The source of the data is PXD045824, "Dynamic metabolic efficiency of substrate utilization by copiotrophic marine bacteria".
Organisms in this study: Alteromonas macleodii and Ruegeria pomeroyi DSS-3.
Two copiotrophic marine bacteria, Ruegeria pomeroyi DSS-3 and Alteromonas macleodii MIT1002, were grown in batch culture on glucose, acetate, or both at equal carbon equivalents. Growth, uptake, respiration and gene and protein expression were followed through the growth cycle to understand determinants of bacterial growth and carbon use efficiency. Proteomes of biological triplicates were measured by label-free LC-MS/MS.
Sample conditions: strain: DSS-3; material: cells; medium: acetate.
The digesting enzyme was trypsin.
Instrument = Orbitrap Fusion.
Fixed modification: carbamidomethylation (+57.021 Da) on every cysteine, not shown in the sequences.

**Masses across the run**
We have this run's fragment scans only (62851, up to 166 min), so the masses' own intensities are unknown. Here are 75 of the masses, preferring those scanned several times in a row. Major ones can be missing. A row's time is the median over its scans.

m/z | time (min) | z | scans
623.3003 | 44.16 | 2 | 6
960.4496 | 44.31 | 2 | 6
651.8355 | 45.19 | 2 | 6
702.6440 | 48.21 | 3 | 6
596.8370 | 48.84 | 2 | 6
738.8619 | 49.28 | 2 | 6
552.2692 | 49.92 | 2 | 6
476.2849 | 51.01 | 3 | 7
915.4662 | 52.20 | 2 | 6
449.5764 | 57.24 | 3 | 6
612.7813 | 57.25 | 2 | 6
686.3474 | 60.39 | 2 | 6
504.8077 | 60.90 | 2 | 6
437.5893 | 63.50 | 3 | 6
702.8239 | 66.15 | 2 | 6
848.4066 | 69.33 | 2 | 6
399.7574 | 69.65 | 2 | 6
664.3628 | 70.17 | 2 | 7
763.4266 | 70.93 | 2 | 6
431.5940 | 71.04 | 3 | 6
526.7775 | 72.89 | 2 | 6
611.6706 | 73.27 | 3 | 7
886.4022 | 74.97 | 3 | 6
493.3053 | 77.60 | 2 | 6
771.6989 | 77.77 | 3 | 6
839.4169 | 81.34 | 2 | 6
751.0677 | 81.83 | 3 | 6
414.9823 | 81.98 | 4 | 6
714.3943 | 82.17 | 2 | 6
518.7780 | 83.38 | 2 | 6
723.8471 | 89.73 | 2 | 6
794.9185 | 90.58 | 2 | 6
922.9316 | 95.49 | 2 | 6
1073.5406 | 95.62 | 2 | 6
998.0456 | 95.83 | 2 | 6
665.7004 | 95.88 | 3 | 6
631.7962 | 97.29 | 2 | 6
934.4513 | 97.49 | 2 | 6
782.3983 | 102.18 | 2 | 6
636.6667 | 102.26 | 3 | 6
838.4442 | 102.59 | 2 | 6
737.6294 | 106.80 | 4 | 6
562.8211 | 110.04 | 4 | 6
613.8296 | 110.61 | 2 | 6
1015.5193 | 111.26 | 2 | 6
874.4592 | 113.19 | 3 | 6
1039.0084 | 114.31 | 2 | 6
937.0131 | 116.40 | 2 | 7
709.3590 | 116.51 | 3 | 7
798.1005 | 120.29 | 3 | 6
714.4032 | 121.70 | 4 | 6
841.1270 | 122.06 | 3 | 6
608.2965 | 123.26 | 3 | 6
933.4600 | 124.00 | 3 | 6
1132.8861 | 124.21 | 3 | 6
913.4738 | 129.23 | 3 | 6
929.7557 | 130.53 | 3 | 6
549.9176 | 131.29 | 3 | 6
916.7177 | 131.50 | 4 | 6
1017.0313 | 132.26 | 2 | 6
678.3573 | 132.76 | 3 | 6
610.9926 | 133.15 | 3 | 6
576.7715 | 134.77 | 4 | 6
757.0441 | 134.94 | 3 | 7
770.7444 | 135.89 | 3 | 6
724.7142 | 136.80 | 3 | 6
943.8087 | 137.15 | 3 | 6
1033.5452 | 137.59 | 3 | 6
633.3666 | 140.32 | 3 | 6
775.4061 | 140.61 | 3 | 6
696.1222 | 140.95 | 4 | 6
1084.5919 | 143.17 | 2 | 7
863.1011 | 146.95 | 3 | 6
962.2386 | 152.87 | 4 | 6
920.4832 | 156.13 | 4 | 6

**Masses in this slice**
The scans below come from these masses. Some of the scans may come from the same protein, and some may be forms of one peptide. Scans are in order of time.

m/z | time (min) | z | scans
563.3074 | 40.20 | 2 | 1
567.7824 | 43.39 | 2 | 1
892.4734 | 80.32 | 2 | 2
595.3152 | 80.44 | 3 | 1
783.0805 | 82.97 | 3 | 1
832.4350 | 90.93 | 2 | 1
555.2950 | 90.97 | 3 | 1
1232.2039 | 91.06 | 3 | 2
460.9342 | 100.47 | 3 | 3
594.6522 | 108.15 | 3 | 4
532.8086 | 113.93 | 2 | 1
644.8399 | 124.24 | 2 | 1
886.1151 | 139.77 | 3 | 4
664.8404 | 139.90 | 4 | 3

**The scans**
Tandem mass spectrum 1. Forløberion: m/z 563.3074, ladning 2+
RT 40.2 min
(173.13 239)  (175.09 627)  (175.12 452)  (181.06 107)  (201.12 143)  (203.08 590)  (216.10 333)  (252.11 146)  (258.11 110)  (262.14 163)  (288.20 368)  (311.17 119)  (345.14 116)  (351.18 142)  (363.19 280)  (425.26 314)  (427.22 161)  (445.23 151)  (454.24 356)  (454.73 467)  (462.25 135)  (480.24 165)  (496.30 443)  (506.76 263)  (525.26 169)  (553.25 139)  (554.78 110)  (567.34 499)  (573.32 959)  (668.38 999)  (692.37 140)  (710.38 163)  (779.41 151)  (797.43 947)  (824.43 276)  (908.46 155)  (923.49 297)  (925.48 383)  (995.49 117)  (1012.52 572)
Assigned peaks: {"173.13": "a(2)", "175.12": "y(1)", "201.12": "b(2)", "216.10": "int(SQ)", "258.11": "int(QE)", "288.20": "y(2)", "311.17": "b(3)-H2O", "345.14": "int(SQE)", "425.26": "y(3)", "454.24": "y(8)-H2O²⁺", "454.73": "y(8)-NH3²⁺", "496.30": "y(4)", "506.76": "y(9)²⁺", "567.34": "y(5)", "668.38": "y(6)", "779.41": "y(7)-H2O", "797.43": "y(7)", "908.46": "y(8)-NH3", "925.48": "y(8)", "995.49": "y(9)-NH3", "1012.52": "y(9)"}
Likeliest peptide: ISQETAAHLR
Confidence: 90%
Alternatives: none
From: Efflux ABC transporter, transmembrane ATP-binding protein (SPO3030, Q5LP22)
Apparently also in the isolation window: AMVNHPLTDK (2+, m/z 563.29): b(2) 203.08, y(2) 262.14, y(3) 363.19, b(5) 553.25, y(5) 573.32, y(6) 710.38, y(7) 824.43, y(8) 923.49

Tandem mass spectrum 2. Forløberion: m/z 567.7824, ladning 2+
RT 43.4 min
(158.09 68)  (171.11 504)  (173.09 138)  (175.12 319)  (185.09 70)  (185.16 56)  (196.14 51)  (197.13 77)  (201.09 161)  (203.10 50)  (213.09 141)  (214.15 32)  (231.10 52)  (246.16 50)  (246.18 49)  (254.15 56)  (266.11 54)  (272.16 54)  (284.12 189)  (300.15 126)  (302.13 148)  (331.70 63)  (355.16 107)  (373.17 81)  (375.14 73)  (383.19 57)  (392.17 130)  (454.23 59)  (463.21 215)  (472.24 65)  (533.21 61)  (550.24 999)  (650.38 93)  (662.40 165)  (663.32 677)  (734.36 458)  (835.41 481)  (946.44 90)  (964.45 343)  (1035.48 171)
Assigned peaks: {"158.09": "y(1)-NH3", "171.11": "b(2)", "173.09": "int(TA)", "175.12": "y(1)", "201.09": "int(AE)", "203.10": "int(ET-CO)", "213.09": "int(ET-H2O)", "231.10": "int(ET)", "272.16": "a(3)", "284.12": "int(AET-H2O)", "300.15": "b(3)", "302.13": "int(AET)", "373.17": "int(AETA)", "375.14": "y(3)-NH3", "383.19": "b(4)-H2O", "392.17": "y(3)", "454.23": "b(5)-H2O", "463.21": "y(4)", "472.24": "b(5)", "533.21": "y(5)-NH3", "550.24": "y(5)", "663.32": "y(6)", "734.36": "y(7)", "835.41": "y(8)", "946.44": "y(9)-H2O", "964.45": "y(9)", "1035.48": "y(10)"}
Likeliest peptide: VAETAISAGCR
Confidence: 99%
Alternatives: none
From: Dipeptidase (SPO2829, Q5LPL9)

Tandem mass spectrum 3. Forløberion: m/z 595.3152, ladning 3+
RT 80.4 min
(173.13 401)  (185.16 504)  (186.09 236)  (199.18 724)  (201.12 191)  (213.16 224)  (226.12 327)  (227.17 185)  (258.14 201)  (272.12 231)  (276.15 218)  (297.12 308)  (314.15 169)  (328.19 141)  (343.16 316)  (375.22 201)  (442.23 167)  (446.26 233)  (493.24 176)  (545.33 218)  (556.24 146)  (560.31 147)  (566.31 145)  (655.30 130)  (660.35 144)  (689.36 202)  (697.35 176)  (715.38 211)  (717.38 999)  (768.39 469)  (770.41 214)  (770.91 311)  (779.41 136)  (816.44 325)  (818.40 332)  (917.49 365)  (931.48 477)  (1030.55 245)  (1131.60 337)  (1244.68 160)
Assigned peaks: {"173.13": "int(VT-CO)", "185.16": "a(2)", "201.12": "int(VT)", "213.16": "b(2)", "226.12": "int(PQ)", "258.14": "y(2)-H2O", "272.12": "int(VGD)", "276.15": "y(2)", "328.19": "b(3)", "343.16": "int(GDVA)", "375.22": "y(3)", "446.26": "y(4)", "545.33": "y(5)", "660.35": "y(6)", "697.35": "b(7)", "717.38": "y(7)", "768.39": "b(8)", "816.44": "y(8)", "917.49": "y(9)"}
Likeliest peptide: LVDPQSGAVTVGDVAVEK
Confidence: 90%
Alternatives: none
From: Efflux ABC transporter, transmembrane ATP-binding protein (SPO3030, Q5LP22)
Apparently also in the isolation window: LLQGQLTVLEEQREK (3+, m/z 595.34): b(2) 227.17, y(4) 560.31, y(5) 689.36, y(6) 818.40, y(7) 931.48, y(8) 1030.55, y(9) 1131.60, y(10) 1244.68

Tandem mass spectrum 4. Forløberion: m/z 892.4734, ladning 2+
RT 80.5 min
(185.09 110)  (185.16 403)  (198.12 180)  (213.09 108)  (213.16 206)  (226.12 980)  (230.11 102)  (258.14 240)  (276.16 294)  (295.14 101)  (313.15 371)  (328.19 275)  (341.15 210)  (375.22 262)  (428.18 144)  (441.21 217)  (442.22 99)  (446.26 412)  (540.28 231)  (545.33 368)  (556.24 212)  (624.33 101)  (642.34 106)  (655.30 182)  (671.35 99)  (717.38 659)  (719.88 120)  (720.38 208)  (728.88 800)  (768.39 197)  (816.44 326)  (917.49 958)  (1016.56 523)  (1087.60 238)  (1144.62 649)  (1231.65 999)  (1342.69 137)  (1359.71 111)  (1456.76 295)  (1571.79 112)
The same neutral mass as scan 3, in a different charge state and at about the same time. Recurring here: that scan's b(8), y(2), y(3), y(4), y(5), y(7), y(8) and y(9).
Assigned peaks: {"185.09": "int(DP-CO)", "185.16": "a(2)", "198.12": "int(PQ-CO)", "213.09": "int(DP)", "213.16": "b(2)", "226.12": "int(PQ)", "258.14": "y(2)-H2O", "276.16": "y(2)", "295.14": "int(PQS-H2O)", "313.15": "int(PQS)", "328.19": "b(3)", "341.15": "int(DPQ)", "375.22": "y(3)", "428.18": "int(DPQS)", "441.21": "int(PQSGA)", "446.26": "y(4)", "540.28": "int(PQSGAV)", "545.33": "y(5)", "642.34": "y(6)-H2O", "671.35": "y(14)-H2O²⁺", "717.38": "y(7)", "719.88": "y(15)-H2O²⁺", "720.38": "y(15)-NH3²⁺", "728.88": "y(15)²⁺", "768.39": "b(8)", "816.44": "y(8)", "917.49": "y(9)", "1016.56": "y(10)", "1087.60": "y(11)", "1144.62": "y(12)", "1231.65": "y(13)", "1342.69": "y(14)-NH3", "1359.71": "y(14)", "1456.76": "y(15)", "1571.79": "y(16)"}
Likeliest peptide: LVDPQSGAVTVGDVAVEK
Confidence: 99%
Alternatives: none
From: Efflux ABC transporter, transmembrane ATP-binding protein (SPO3030, Q5LP22)

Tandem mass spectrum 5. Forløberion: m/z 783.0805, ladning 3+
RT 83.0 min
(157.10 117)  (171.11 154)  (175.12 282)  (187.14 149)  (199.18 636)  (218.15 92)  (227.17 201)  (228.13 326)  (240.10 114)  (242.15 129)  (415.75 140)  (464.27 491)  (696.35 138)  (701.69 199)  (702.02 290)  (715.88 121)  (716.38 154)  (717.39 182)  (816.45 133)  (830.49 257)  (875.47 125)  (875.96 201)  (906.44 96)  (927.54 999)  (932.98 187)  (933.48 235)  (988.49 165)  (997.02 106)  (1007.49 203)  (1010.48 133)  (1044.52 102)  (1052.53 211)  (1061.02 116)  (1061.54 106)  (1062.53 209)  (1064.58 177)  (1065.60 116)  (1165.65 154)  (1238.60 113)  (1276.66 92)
Assigned peaks: {"175.12": "y(1)", "199.18": "a(2)", "227.17": "b(2)", "242.15": "int(IQ)", "415.75": "y(7)²⁺", "464.27": "y(8)²⁺", "715.88": "y(12)²⁺", "716.38": "y(12)²⁺ iso1", "830.49": "y(7)", "875.47": "y(15)²⁺", "927.54": "y(8)", "932.98": "y(16)²⁺", "933.48": "y(16)²⁺ iso1", "988.49": "y(17)-NH3²⁺", "1052.53": "y(18)-NH3²⁺", "1061.02": "y(18)²⁺", "1165.65": "y(10)"}
Likeliest peptide: LIQQDTAFHQTHPPGFLIQR
Confidence: 99%
Alternatives: none
From: Efflux ABC transporter, transmembrane ATP-binding protein (SPO3030, Q5LP22)

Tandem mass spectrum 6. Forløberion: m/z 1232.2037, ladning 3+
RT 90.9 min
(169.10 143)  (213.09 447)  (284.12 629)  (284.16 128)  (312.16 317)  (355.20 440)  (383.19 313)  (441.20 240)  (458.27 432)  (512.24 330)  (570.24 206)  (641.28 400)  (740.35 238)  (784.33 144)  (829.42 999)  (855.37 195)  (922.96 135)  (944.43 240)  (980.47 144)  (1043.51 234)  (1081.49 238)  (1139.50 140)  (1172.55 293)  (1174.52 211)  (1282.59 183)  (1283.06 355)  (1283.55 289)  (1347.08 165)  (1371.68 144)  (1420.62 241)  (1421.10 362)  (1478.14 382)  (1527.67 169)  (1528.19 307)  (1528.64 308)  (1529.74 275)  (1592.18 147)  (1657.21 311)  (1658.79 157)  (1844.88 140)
Assigned peaks: {"169.10": "b(2)", "213.09": "int(PD)", "284.12": "b(3)", "284.16": "int(PVS)", "312.16": "int(PDV)", "355.20": "a(4)", "383.19": "b(4)", "441.20": "int(PDVE)", "458.27": "y(4)", "512.24": "b(5)", "570.24": "int(PDVEE)", "641.28": "b(6)", "740.35": "b(7)", "829.42": "y(8)", "855.37": "b(8)", "922.96": "y(18)²⁺", "944.43": "y(9)", "980.47": "y(19)²⁺", "1043.51": "y(10)", "1081.49": "y(21)²⁺", "1172.55": "y(11)", "1174.52": "y(23)²⁺", "1347.08": "y(26)²⁺", "1371.68": "y(13)", "1420.62": "y(27)²⁺", "1478.14": "y(28)²⁺", "1527.67": "y(29)²⁺", "1529.74": "y(15)", "1592.18": "y(30)²⁺", "1658.79": "y(16)", "1844.88": "y(18)"}
Likeliest peptide: APDVEEVDFETDADSDDSVEGTAKEVDGANEPVSR
Confidence: 99%
Alternatives: none
From: HemY domain protein (SPO3851, Q5LLS0)

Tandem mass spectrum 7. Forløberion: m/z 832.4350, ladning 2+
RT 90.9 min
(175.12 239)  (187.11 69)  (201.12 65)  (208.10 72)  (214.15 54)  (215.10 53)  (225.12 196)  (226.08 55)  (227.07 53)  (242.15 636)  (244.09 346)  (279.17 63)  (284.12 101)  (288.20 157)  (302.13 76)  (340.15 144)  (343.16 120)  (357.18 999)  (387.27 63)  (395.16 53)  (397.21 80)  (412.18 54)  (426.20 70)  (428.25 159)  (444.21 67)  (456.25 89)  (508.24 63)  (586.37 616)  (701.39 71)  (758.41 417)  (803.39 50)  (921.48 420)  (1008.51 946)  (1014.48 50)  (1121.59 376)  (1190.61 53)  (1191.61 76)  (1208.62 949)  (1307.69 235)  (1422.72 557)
Assigned peaks: {"175.12": "y(1)", "187.11": "int(VS)", "201.12": "int(SL)", "214.15": "a(2)", "215.10": "int(DV)", "225.12": "b(2)-NH3", "242.15": "b(2)", "244.09": "int(QD)", "284.12": "int(DVS-H2O)", "288.20": "y(2)", "302.13": "int(DVS)", "340.15": "b(3)-NH3", "343.16": "int(QDV)", "357.18": "b(3)", "387.27": "y(3)", "428.25": "a(4)", "456.25": "b(4)", "586.37": "y(5)", "701.39": "y(6)", "758.41": "y(7)", "921.48": "y(8)", "1008.51": "y(9)", "1121.59": "y(10)", "1190.61": "y(11)-H2O", "1191.61": "y(11)-H2O iso1", "1208.62": "y(11)", "1307.69": "y(12)", "1422.72": "y(13)"}
Likeliest peptide: LQDVSLSYGDAQVLR
Confidence: 99%
Alternatives: none
From: Efflux ABC transporter, transmembrane ATP-binding protein (SPO3030, Q5LP22)

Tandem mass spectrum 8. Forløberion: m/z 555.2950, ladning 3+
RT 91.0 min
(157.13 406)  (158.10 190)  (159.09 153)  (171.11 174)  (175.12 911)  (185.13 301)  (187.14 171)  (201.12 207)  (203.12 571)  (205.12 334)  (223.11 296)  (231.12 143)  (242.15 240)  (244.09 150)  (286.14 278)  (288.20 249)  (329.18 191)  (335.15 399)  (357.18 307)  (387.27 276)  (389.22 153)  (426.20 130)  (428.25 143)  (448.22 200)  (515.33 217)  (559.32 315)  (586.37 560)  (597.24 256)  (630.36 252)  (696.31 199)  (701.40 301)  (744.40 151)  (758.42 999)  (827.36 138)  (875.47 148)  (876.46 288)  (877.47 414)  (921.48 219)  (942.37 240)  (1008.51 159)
The same neutral mass as scan 7, at another charge and at about the same time. Shared peaks include scan 7's y(1), y(2), y(3), y(5), y(6), y(7), y(8) and y(9).
Assigned peaks: {"175.12": "y(1)", "201.12": "int(SL)", "242.15": "b(2)", "244.09": "int(QD)", "288.20": "y(2)", "329.18": "a(3)", "357.18": "b(3)", "387.27": "y(3)", "515.33": "y(4)", "586.37": "y(5)", "701.40": "y(6)", "758.42": "y(7)", "921.48": "y(8)", "1008.51": "y(9)"}
Likeliest peptide: LQDVSLSYGDAQVLR
Confidence: 99%
Alternatives: none
From: Efflux ABC transporter, transmembrane ATP-binding protein (SPO3030, Q5LP22)

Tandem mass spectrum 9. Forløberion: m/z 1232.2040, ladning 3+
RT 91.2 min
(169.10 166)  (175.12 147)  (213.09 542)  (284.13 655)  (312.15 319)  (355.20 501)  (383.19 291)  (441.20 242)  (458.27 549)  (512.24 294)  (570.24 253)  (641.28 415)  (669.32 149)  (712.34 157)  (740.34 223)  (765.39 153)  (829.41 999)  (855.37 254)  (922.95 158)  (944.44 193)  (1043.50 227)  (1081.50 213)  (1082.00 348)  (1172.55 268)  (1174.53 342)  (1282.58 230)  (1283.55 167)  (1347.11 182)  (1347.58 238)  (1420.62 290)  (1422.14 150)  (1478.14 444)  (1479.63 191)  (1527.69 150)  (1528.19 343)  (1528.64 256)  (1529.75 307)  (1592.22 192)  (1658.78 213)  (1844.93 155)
Same precursor as scan 6 and at about the same time. The peaks in common include that scan's y(16), y(18)²⁺, y(21)²⁺, y(23)²⁺, y(26)²⁺, y(27)²⁺, y(28)²⁺ and y(29)²⁺.
Assigned peaks: {"169.10": "b(2)", "175.12": "y(1)", "213.09": "int(PD)", "284.13": "b(3)", "312.15": "int(PDV)", "355.20": "a(4)", "383.19": "b(4)", "441.20": "int(PDVE)", "458.27": "y(4)", "512.24": "b(5)", "570.24": "int(PDVEE)", "641.28": "b(6)", "740.34": "b(7)", "765.39": "y(15)²⁺", "829.41": "y(8)", "855.37": "b(8)", "922.95": "y(18)²⁺", "944.44": "y(9)", "1043.50": "y(10)", "1081.50": "y(21)²⁺", "1082.00": "y(21)²⁺ iso1", "1172.55": "y(11)", "1174.53": "y(23)²⁺", "1282.58": "y(25)²⁺", "1347.11": "y(26)²⁺", "1347.58": "b(12)", "1420.62": "y(27)²⁺", "1478.14": "y(28)²⁺", "1527.69": "y(29)²⁺", "1528.19": "y(29)²⁺ iso1", "1529.75": "y(15)", "1592.22": "y(30)²⁺", "1658.78": "y(16)", "1844.93": "y(18)"}
Likeliest peptide: APDVEEVDFETDADSDDSVEGTAKEVDGANEPVSR
Confidence: 99%
Alternatives: none
From: HemY domain protein (SPO3851, Q5LLS0)

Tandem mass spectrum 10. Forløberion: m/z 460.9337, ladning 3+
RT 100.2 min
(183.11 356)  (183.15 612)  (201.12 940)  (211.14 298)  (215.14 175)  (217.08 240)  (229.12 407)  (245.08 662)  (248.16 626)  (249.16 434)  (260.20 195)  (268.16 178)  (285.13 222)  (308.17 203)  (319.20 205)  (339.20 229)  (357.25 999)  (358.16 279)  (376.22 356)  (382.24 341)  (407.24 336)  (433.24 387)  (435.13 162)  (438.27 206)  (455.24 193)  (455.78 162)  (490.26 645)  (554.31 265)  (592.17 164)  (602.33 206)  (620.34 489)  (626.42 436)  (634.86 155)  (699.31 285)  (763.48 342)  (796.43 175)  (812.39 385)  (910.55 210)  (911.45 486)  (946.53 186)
Assigned peaks: {"201.12": "a(2)", "229.12": "b(2)", "260.20": "y(2)", "308.17": "int(HGI)", "357.25": "y(3)", "358.16": "b(3)", "382.24": "y(7)²⁺", "407.24": "int(HGIV)", "455.24": "int(IFHG)", "455.78": "y(8)²⁺", "626.42": "y(6)", "763.48": "y(7)", "812.39": "b(7)", "910.55": "y(8)"}
Likeliest peptide: LDEIFHGIVPIK
Confidence: 99%
Alternatives: none
From: Efflux ABC transporter, transmembrane ATP-binding protein (SPO3030, Q5LP22)

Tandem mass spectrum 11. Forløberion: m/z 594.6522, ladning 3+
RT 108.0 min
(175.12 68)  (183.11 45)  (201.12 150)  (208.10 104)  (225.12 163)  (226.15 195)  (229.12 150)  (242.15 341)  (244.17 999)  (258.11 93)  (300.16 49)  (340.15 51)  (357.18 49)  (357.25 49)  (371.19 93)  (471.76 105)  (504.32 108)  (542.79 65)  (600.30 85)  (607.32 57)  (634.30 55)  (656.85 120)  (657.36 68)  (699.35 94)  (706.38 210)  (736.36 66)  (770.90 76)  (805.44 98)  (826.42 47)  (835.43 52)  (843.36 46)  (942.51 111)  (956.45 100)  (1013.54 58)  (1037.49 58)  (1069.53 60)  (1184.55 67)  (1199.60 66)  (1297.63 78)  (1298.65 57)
Assigned peaks: {"201.12": "int(EV-CO)", "225.12": "b(2)-NH3", "226.15": "y(2)-H2O", "229.12": "int(EV)", "242.15": "b(2)", "244.17": "y(2)", "258.11": "int(QE)", "300.16": "int(LDA)", "357.18": "int(QEV)", "357.25": "y(3)", "371.19": "b(3)", "471.76": "y(8)²⁺", "504.32": "y(4)", "542.79": "y(10)²⁺", "600.30": "y(11)²⁺", "656.85": "y(12)²⁺", "706.38": "y(6)", "770.90": "y(14)²⁺", "805.44": "y(7)", "826.42": "y(15)-NH3²⁺", "942.51": "y(8)", "1013.54": "y(9)", "1199.60": "y(11)"}
Likeliest peptide: LQEVLDAAHVSDFLPK
Confidence: 99%
Alternatives: none
From: Efflux ABC transporter, transmembrane ATP-binding protein (SPO3030, Q5LP22)

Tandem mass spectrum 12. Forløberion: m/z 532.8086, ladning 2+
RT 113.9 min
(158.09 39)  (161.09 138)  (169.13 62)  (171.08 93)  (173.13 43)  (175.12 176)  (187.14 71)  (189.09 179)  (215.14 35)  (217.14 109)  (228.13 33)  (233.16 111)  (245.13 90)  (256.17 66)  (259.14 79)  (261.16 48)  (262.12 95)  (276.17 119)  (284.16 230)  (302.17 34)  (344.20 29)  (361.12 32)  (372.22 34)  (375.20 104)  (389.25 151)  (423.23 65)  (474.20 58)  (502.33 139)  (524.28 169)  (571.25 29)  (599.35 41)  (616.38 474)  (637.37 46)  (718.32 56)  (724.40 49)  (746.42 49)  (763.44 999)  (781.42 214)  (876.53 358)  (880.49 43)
Assigned peaks: {"158.09": "y(1)-NH3", "161.09": "a(2)", "171.08": "b(2)-H2O", "175.12": "y(1)", "187.14": "int(TI-CO)", "189.09": "b(2)", "215.14": "int(TI)", "228.13": "int(NL)", "233.16": "int(IF-CO)", "259.14": "y(2)-NH3", "261.16": "int(IF)", "262.12": "int(FN)", "276.17": "y(2)", "284.16": "b(3)-H2O", "302.17": "b(3)", "372.22": "y(3)-NH3", "375.20": "int(IFN)", "389.25": "y(3)", "502.33": "y(4)", "599.35": "y(5)-NH3", "616.38": "y(5)", "746.42": "y(6)-NH3", "763.44": "y(6)", "876.53": "y(7)"}
Likeliest peptide: STIFNLLTR
Confidence: 99%
Alternatives: none
From: Efflux ABC transporter, transmembrane ATP-binding protein (SPO3030, Q5LP22)
Apparently also in the isolation window: IMNDPFVGSLTFTR (3+, m/z 533.27): b(2) 245.13, y(3) 423.23, b(4) 474.20, y(4) 524.28, y(5) 637.37, b(6) 718.32, y(6) 724.40, y(7) 781.42, y(8) 880.49

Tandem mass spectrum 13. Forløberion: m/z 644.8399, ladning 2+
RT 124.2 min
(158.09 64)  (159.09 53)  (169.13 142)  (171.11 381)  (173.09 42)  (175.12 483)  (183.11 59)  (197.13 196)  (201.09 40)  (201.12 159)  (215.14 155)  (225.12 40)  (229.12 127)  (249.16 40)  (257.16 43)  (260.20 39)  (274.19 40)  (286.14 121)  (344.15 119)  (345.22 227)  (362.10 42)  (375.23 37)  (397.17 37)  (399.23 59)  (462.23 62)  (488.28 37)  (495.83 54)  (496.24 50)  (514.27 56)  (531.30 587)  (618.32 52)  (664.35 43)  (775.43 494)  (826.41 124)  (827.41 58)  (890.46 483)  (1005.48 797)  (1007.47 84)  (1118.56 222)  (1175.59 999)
Assigned peaks: {"158.09": "y(1)-NH3", "159.09": "imm W", "171.11": "b(2)", "175.12": "y(1)", "201.12": "int(LD-CO)", "229.12": "int(LD)", "257.16": "y(2)-NH3", "274.19": "y(2)", "286.14": "int(GLD)", "344.15": "int(LDD)", "345.22": "y(3)", "362.10": "int(DDM)", "399.23": "b(4)", "496.24": "b(5)-H2O", "531.30": "y(4)", "775.43": "y(6)", "890.46": "y(7)", "1005.48": "y(8)", "1118.56": "y(9)", "1175.59": "y(10)"}
Likeliest peptide: IGLDDMIWAVR
Confidence: 99%
Alternatives: none
From: Dipeptidase (SPO2829, Q5LPL9)

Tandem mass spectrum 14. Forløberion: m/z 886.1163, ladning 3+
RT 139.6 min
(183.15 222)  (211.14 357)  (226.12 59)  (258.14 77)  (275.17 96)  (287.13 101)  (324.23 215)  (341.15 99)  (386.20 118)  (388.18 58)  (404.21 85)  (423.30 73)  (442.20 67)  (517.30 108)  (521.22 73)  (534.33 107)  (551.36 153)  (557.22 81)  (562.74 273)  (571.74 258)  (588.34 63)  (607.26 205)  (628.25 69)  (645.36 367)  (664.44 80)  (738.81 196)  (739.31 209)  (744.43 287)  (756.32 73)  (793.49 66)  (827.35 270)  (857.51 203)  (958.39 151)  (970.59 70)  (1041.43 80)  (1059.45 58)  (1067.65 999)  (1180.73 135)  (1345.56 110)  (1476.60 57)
Assigned peaks: {"183.15": "int(LP-CO)", "211.14": "int(LP)", "226.12": "int(PQ)", "258.14": "y(2)-NH3", "275.17": "y(2)", "287.13": "int(TAN)", "324.23": "int(LPL)", "341.15": "int(PQD)", "386.20": "y(3)-H2O", "388.18": "int(TTAN)", "404.21": "y(3)", "423.30": "int(PLIV)", "442.20": "int(PQDT)", "517.30": "y(4)", "534.33": "y(10)²⁺", "551.36": "int(PLIVGA)", "557.22": "int(PQDTD)", "588.34": "y(5)", "628.25": "b(6)", "645.36": "y(6)", "744.43": "y(7)", "756.32": "b(8)", "827.35": "b(9)", "857.51": "y(8)", "958.39": "b(10)", "970.59": "y(9)", "1041.43": "b(11)-H2O", "1059.45": "b(11)", "1067.65": "y(10)", "1180.73": "y(11)", "1345.56": "b(14)", "1476.60": "b(15)"}
Likeliest peptide: APQDTDAGAMTTANMLPLIVGAIEQK
Confidence: 99%
Alternatives: none
From: HemY domain protein (SPO3851, Q5LLS0)

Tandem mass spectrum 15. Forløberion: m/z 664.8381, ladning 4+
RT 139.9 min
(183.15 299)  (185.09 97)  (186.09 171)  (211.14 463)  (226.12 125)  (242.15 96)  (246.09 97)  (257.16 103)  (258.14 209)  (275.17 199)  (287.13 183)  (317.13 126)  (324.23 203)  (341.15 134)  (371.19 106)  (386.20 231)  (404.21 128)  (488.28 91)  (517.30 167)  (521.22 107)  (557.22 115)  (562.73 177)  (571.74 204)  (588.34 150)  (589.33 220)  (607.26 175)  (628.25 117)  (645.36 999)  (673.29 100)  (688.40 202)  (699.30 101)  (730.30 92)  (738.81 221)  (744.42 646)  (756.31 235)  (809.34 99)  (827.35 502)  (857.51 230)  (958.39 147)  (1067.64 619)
The same neutral mass as scan 14, in a different charge state and at about the same time. Recurring here: that scan's y(2), y(3), y(4), y(5), y(6), y(7), y(8) and y(10).
Assigned peaks: {"183.15": "int(LP-CO)", "186.09": "int(AN)", "211.14": "int(LP)", "226.12": "int(PQ)", "242.15": "int(GAI)", "246.09": "int(NM)", "257.16": "y(2)-H2O", "258.14": "y(2)-NH3", "275.17": "y(2)", "287.13": "int(TAN)", "317.13": "int(ANM)", "324.23": "int(LPL)", "341.15": "int(PQD)", "371.19": "int(IEQ)", "386.20": "y(3)-H2O", "404.21": "y(3)", "517.30": "y(4)", "557.22": "int(PQDTD)", "588.34": "y(5)", "628.25": "b(6)", "645.36": "y(6)", "699.30": "b(7)", "744.42": "y(7)", "756.31": "b(8)", "809.34": "b(9)-H2O", "827.35": "b(9)", "857.51": "y(8)", "958.39": "b(10)", "1067.64": "y(10)"}
Likeliest peptide: APQDTDAGAMTTANMLPLIVGAIEQK
Confidence: 99%
Alternatives: none
From: HemY domain protein (SPO3851, Q5LLS0)

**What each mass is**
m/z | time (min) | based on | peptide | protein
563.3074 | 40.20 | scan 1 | ISQETAAHLR | Efflux ABC transporter, transmembrane ATP-binding protein (Q5LP22)
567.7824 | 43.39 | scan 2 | VAETAISAGCR | Dipeptidase (Q5LPL9)
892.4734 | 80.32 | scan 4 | LVDPQSGAVTVGDVAVEK | Efflux ABC transporter, transmembrane ATP-binding protein (Q5LP22)
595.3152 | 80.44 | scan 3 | LVDPQSGAVTVGDVAVEK | Efflux ABC transporter, transmembrane ATP-binding protein (Q5LP22)
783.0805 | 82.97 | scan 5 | LIQQDTAFHQTHPPGFLIQR | Efflux ABC transporter, transmembrane ATP-binding protein (Q5LP22)
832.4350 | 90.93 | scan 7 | LQDVSLSYGDAQVLR | Efflux ABC transporter, transmembrane ATP-binding protein (Q5LP22)
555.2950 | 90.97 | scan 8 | LQDVSLSYGDAQVLR | Efflux ABC transporter, transmembrane ATP-binding protein (Q5LP22)
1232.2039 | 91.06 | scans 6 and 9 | APDVEEVDFETDADSDDSVEGTAKEVDGANEPVSR | HemY domain protein (Q5LLS0)
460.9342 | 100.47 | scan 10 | LDEIFHGIVPIK | Efflux ABC transporter, transmembrane ATP-binding protein (Q5LP22)
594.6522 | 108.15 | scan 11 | LQEVLDAAHVSDFLPK | Efflux ABC transporter, transmembrane ATP-binding protein (Q5LP22)
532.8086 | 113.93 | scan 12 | STIFNLLTR | Efflux ABC transporter, transmembrane ATP-binding protein (Q5LP22)
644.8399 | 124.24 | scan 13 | IGLDDMIWAVR | Dipeptidase (Q5LPL9)
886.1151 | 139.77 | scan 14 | APQDTDAGAMTTANMLPLIVGAIEQK | HemY domain protein (Q5LLS0)
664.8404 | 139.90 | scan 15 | APQDTDAGAMTTANMLPLIVGAIEQK | HemY domain protein (Q5LLS0)

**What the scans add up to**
- Scans 1, 3, 4, 5, 7, 8, 10, 11 and 12: 7 peptides of Efflux ABC transporter, transmembrane ATP-binding protein (SPO3030, Q5LP22). These scans cover residues 130-139, 146-165, 245-256, 384-398, 421-447 and 487-502 of its 656 residues.
- Scans 2 and 13: 2 peptides of Dipeptidase (SPO2829, Q5LPL9). These scans cover residues 266-276 and 414-424 of its 471 residues.
- Scans 6, 9, 14 and 15: 2 peptides of HemY domain protein (SPO3851, Q5LLS0). These scans cover residues 433-493 of its 493 residues.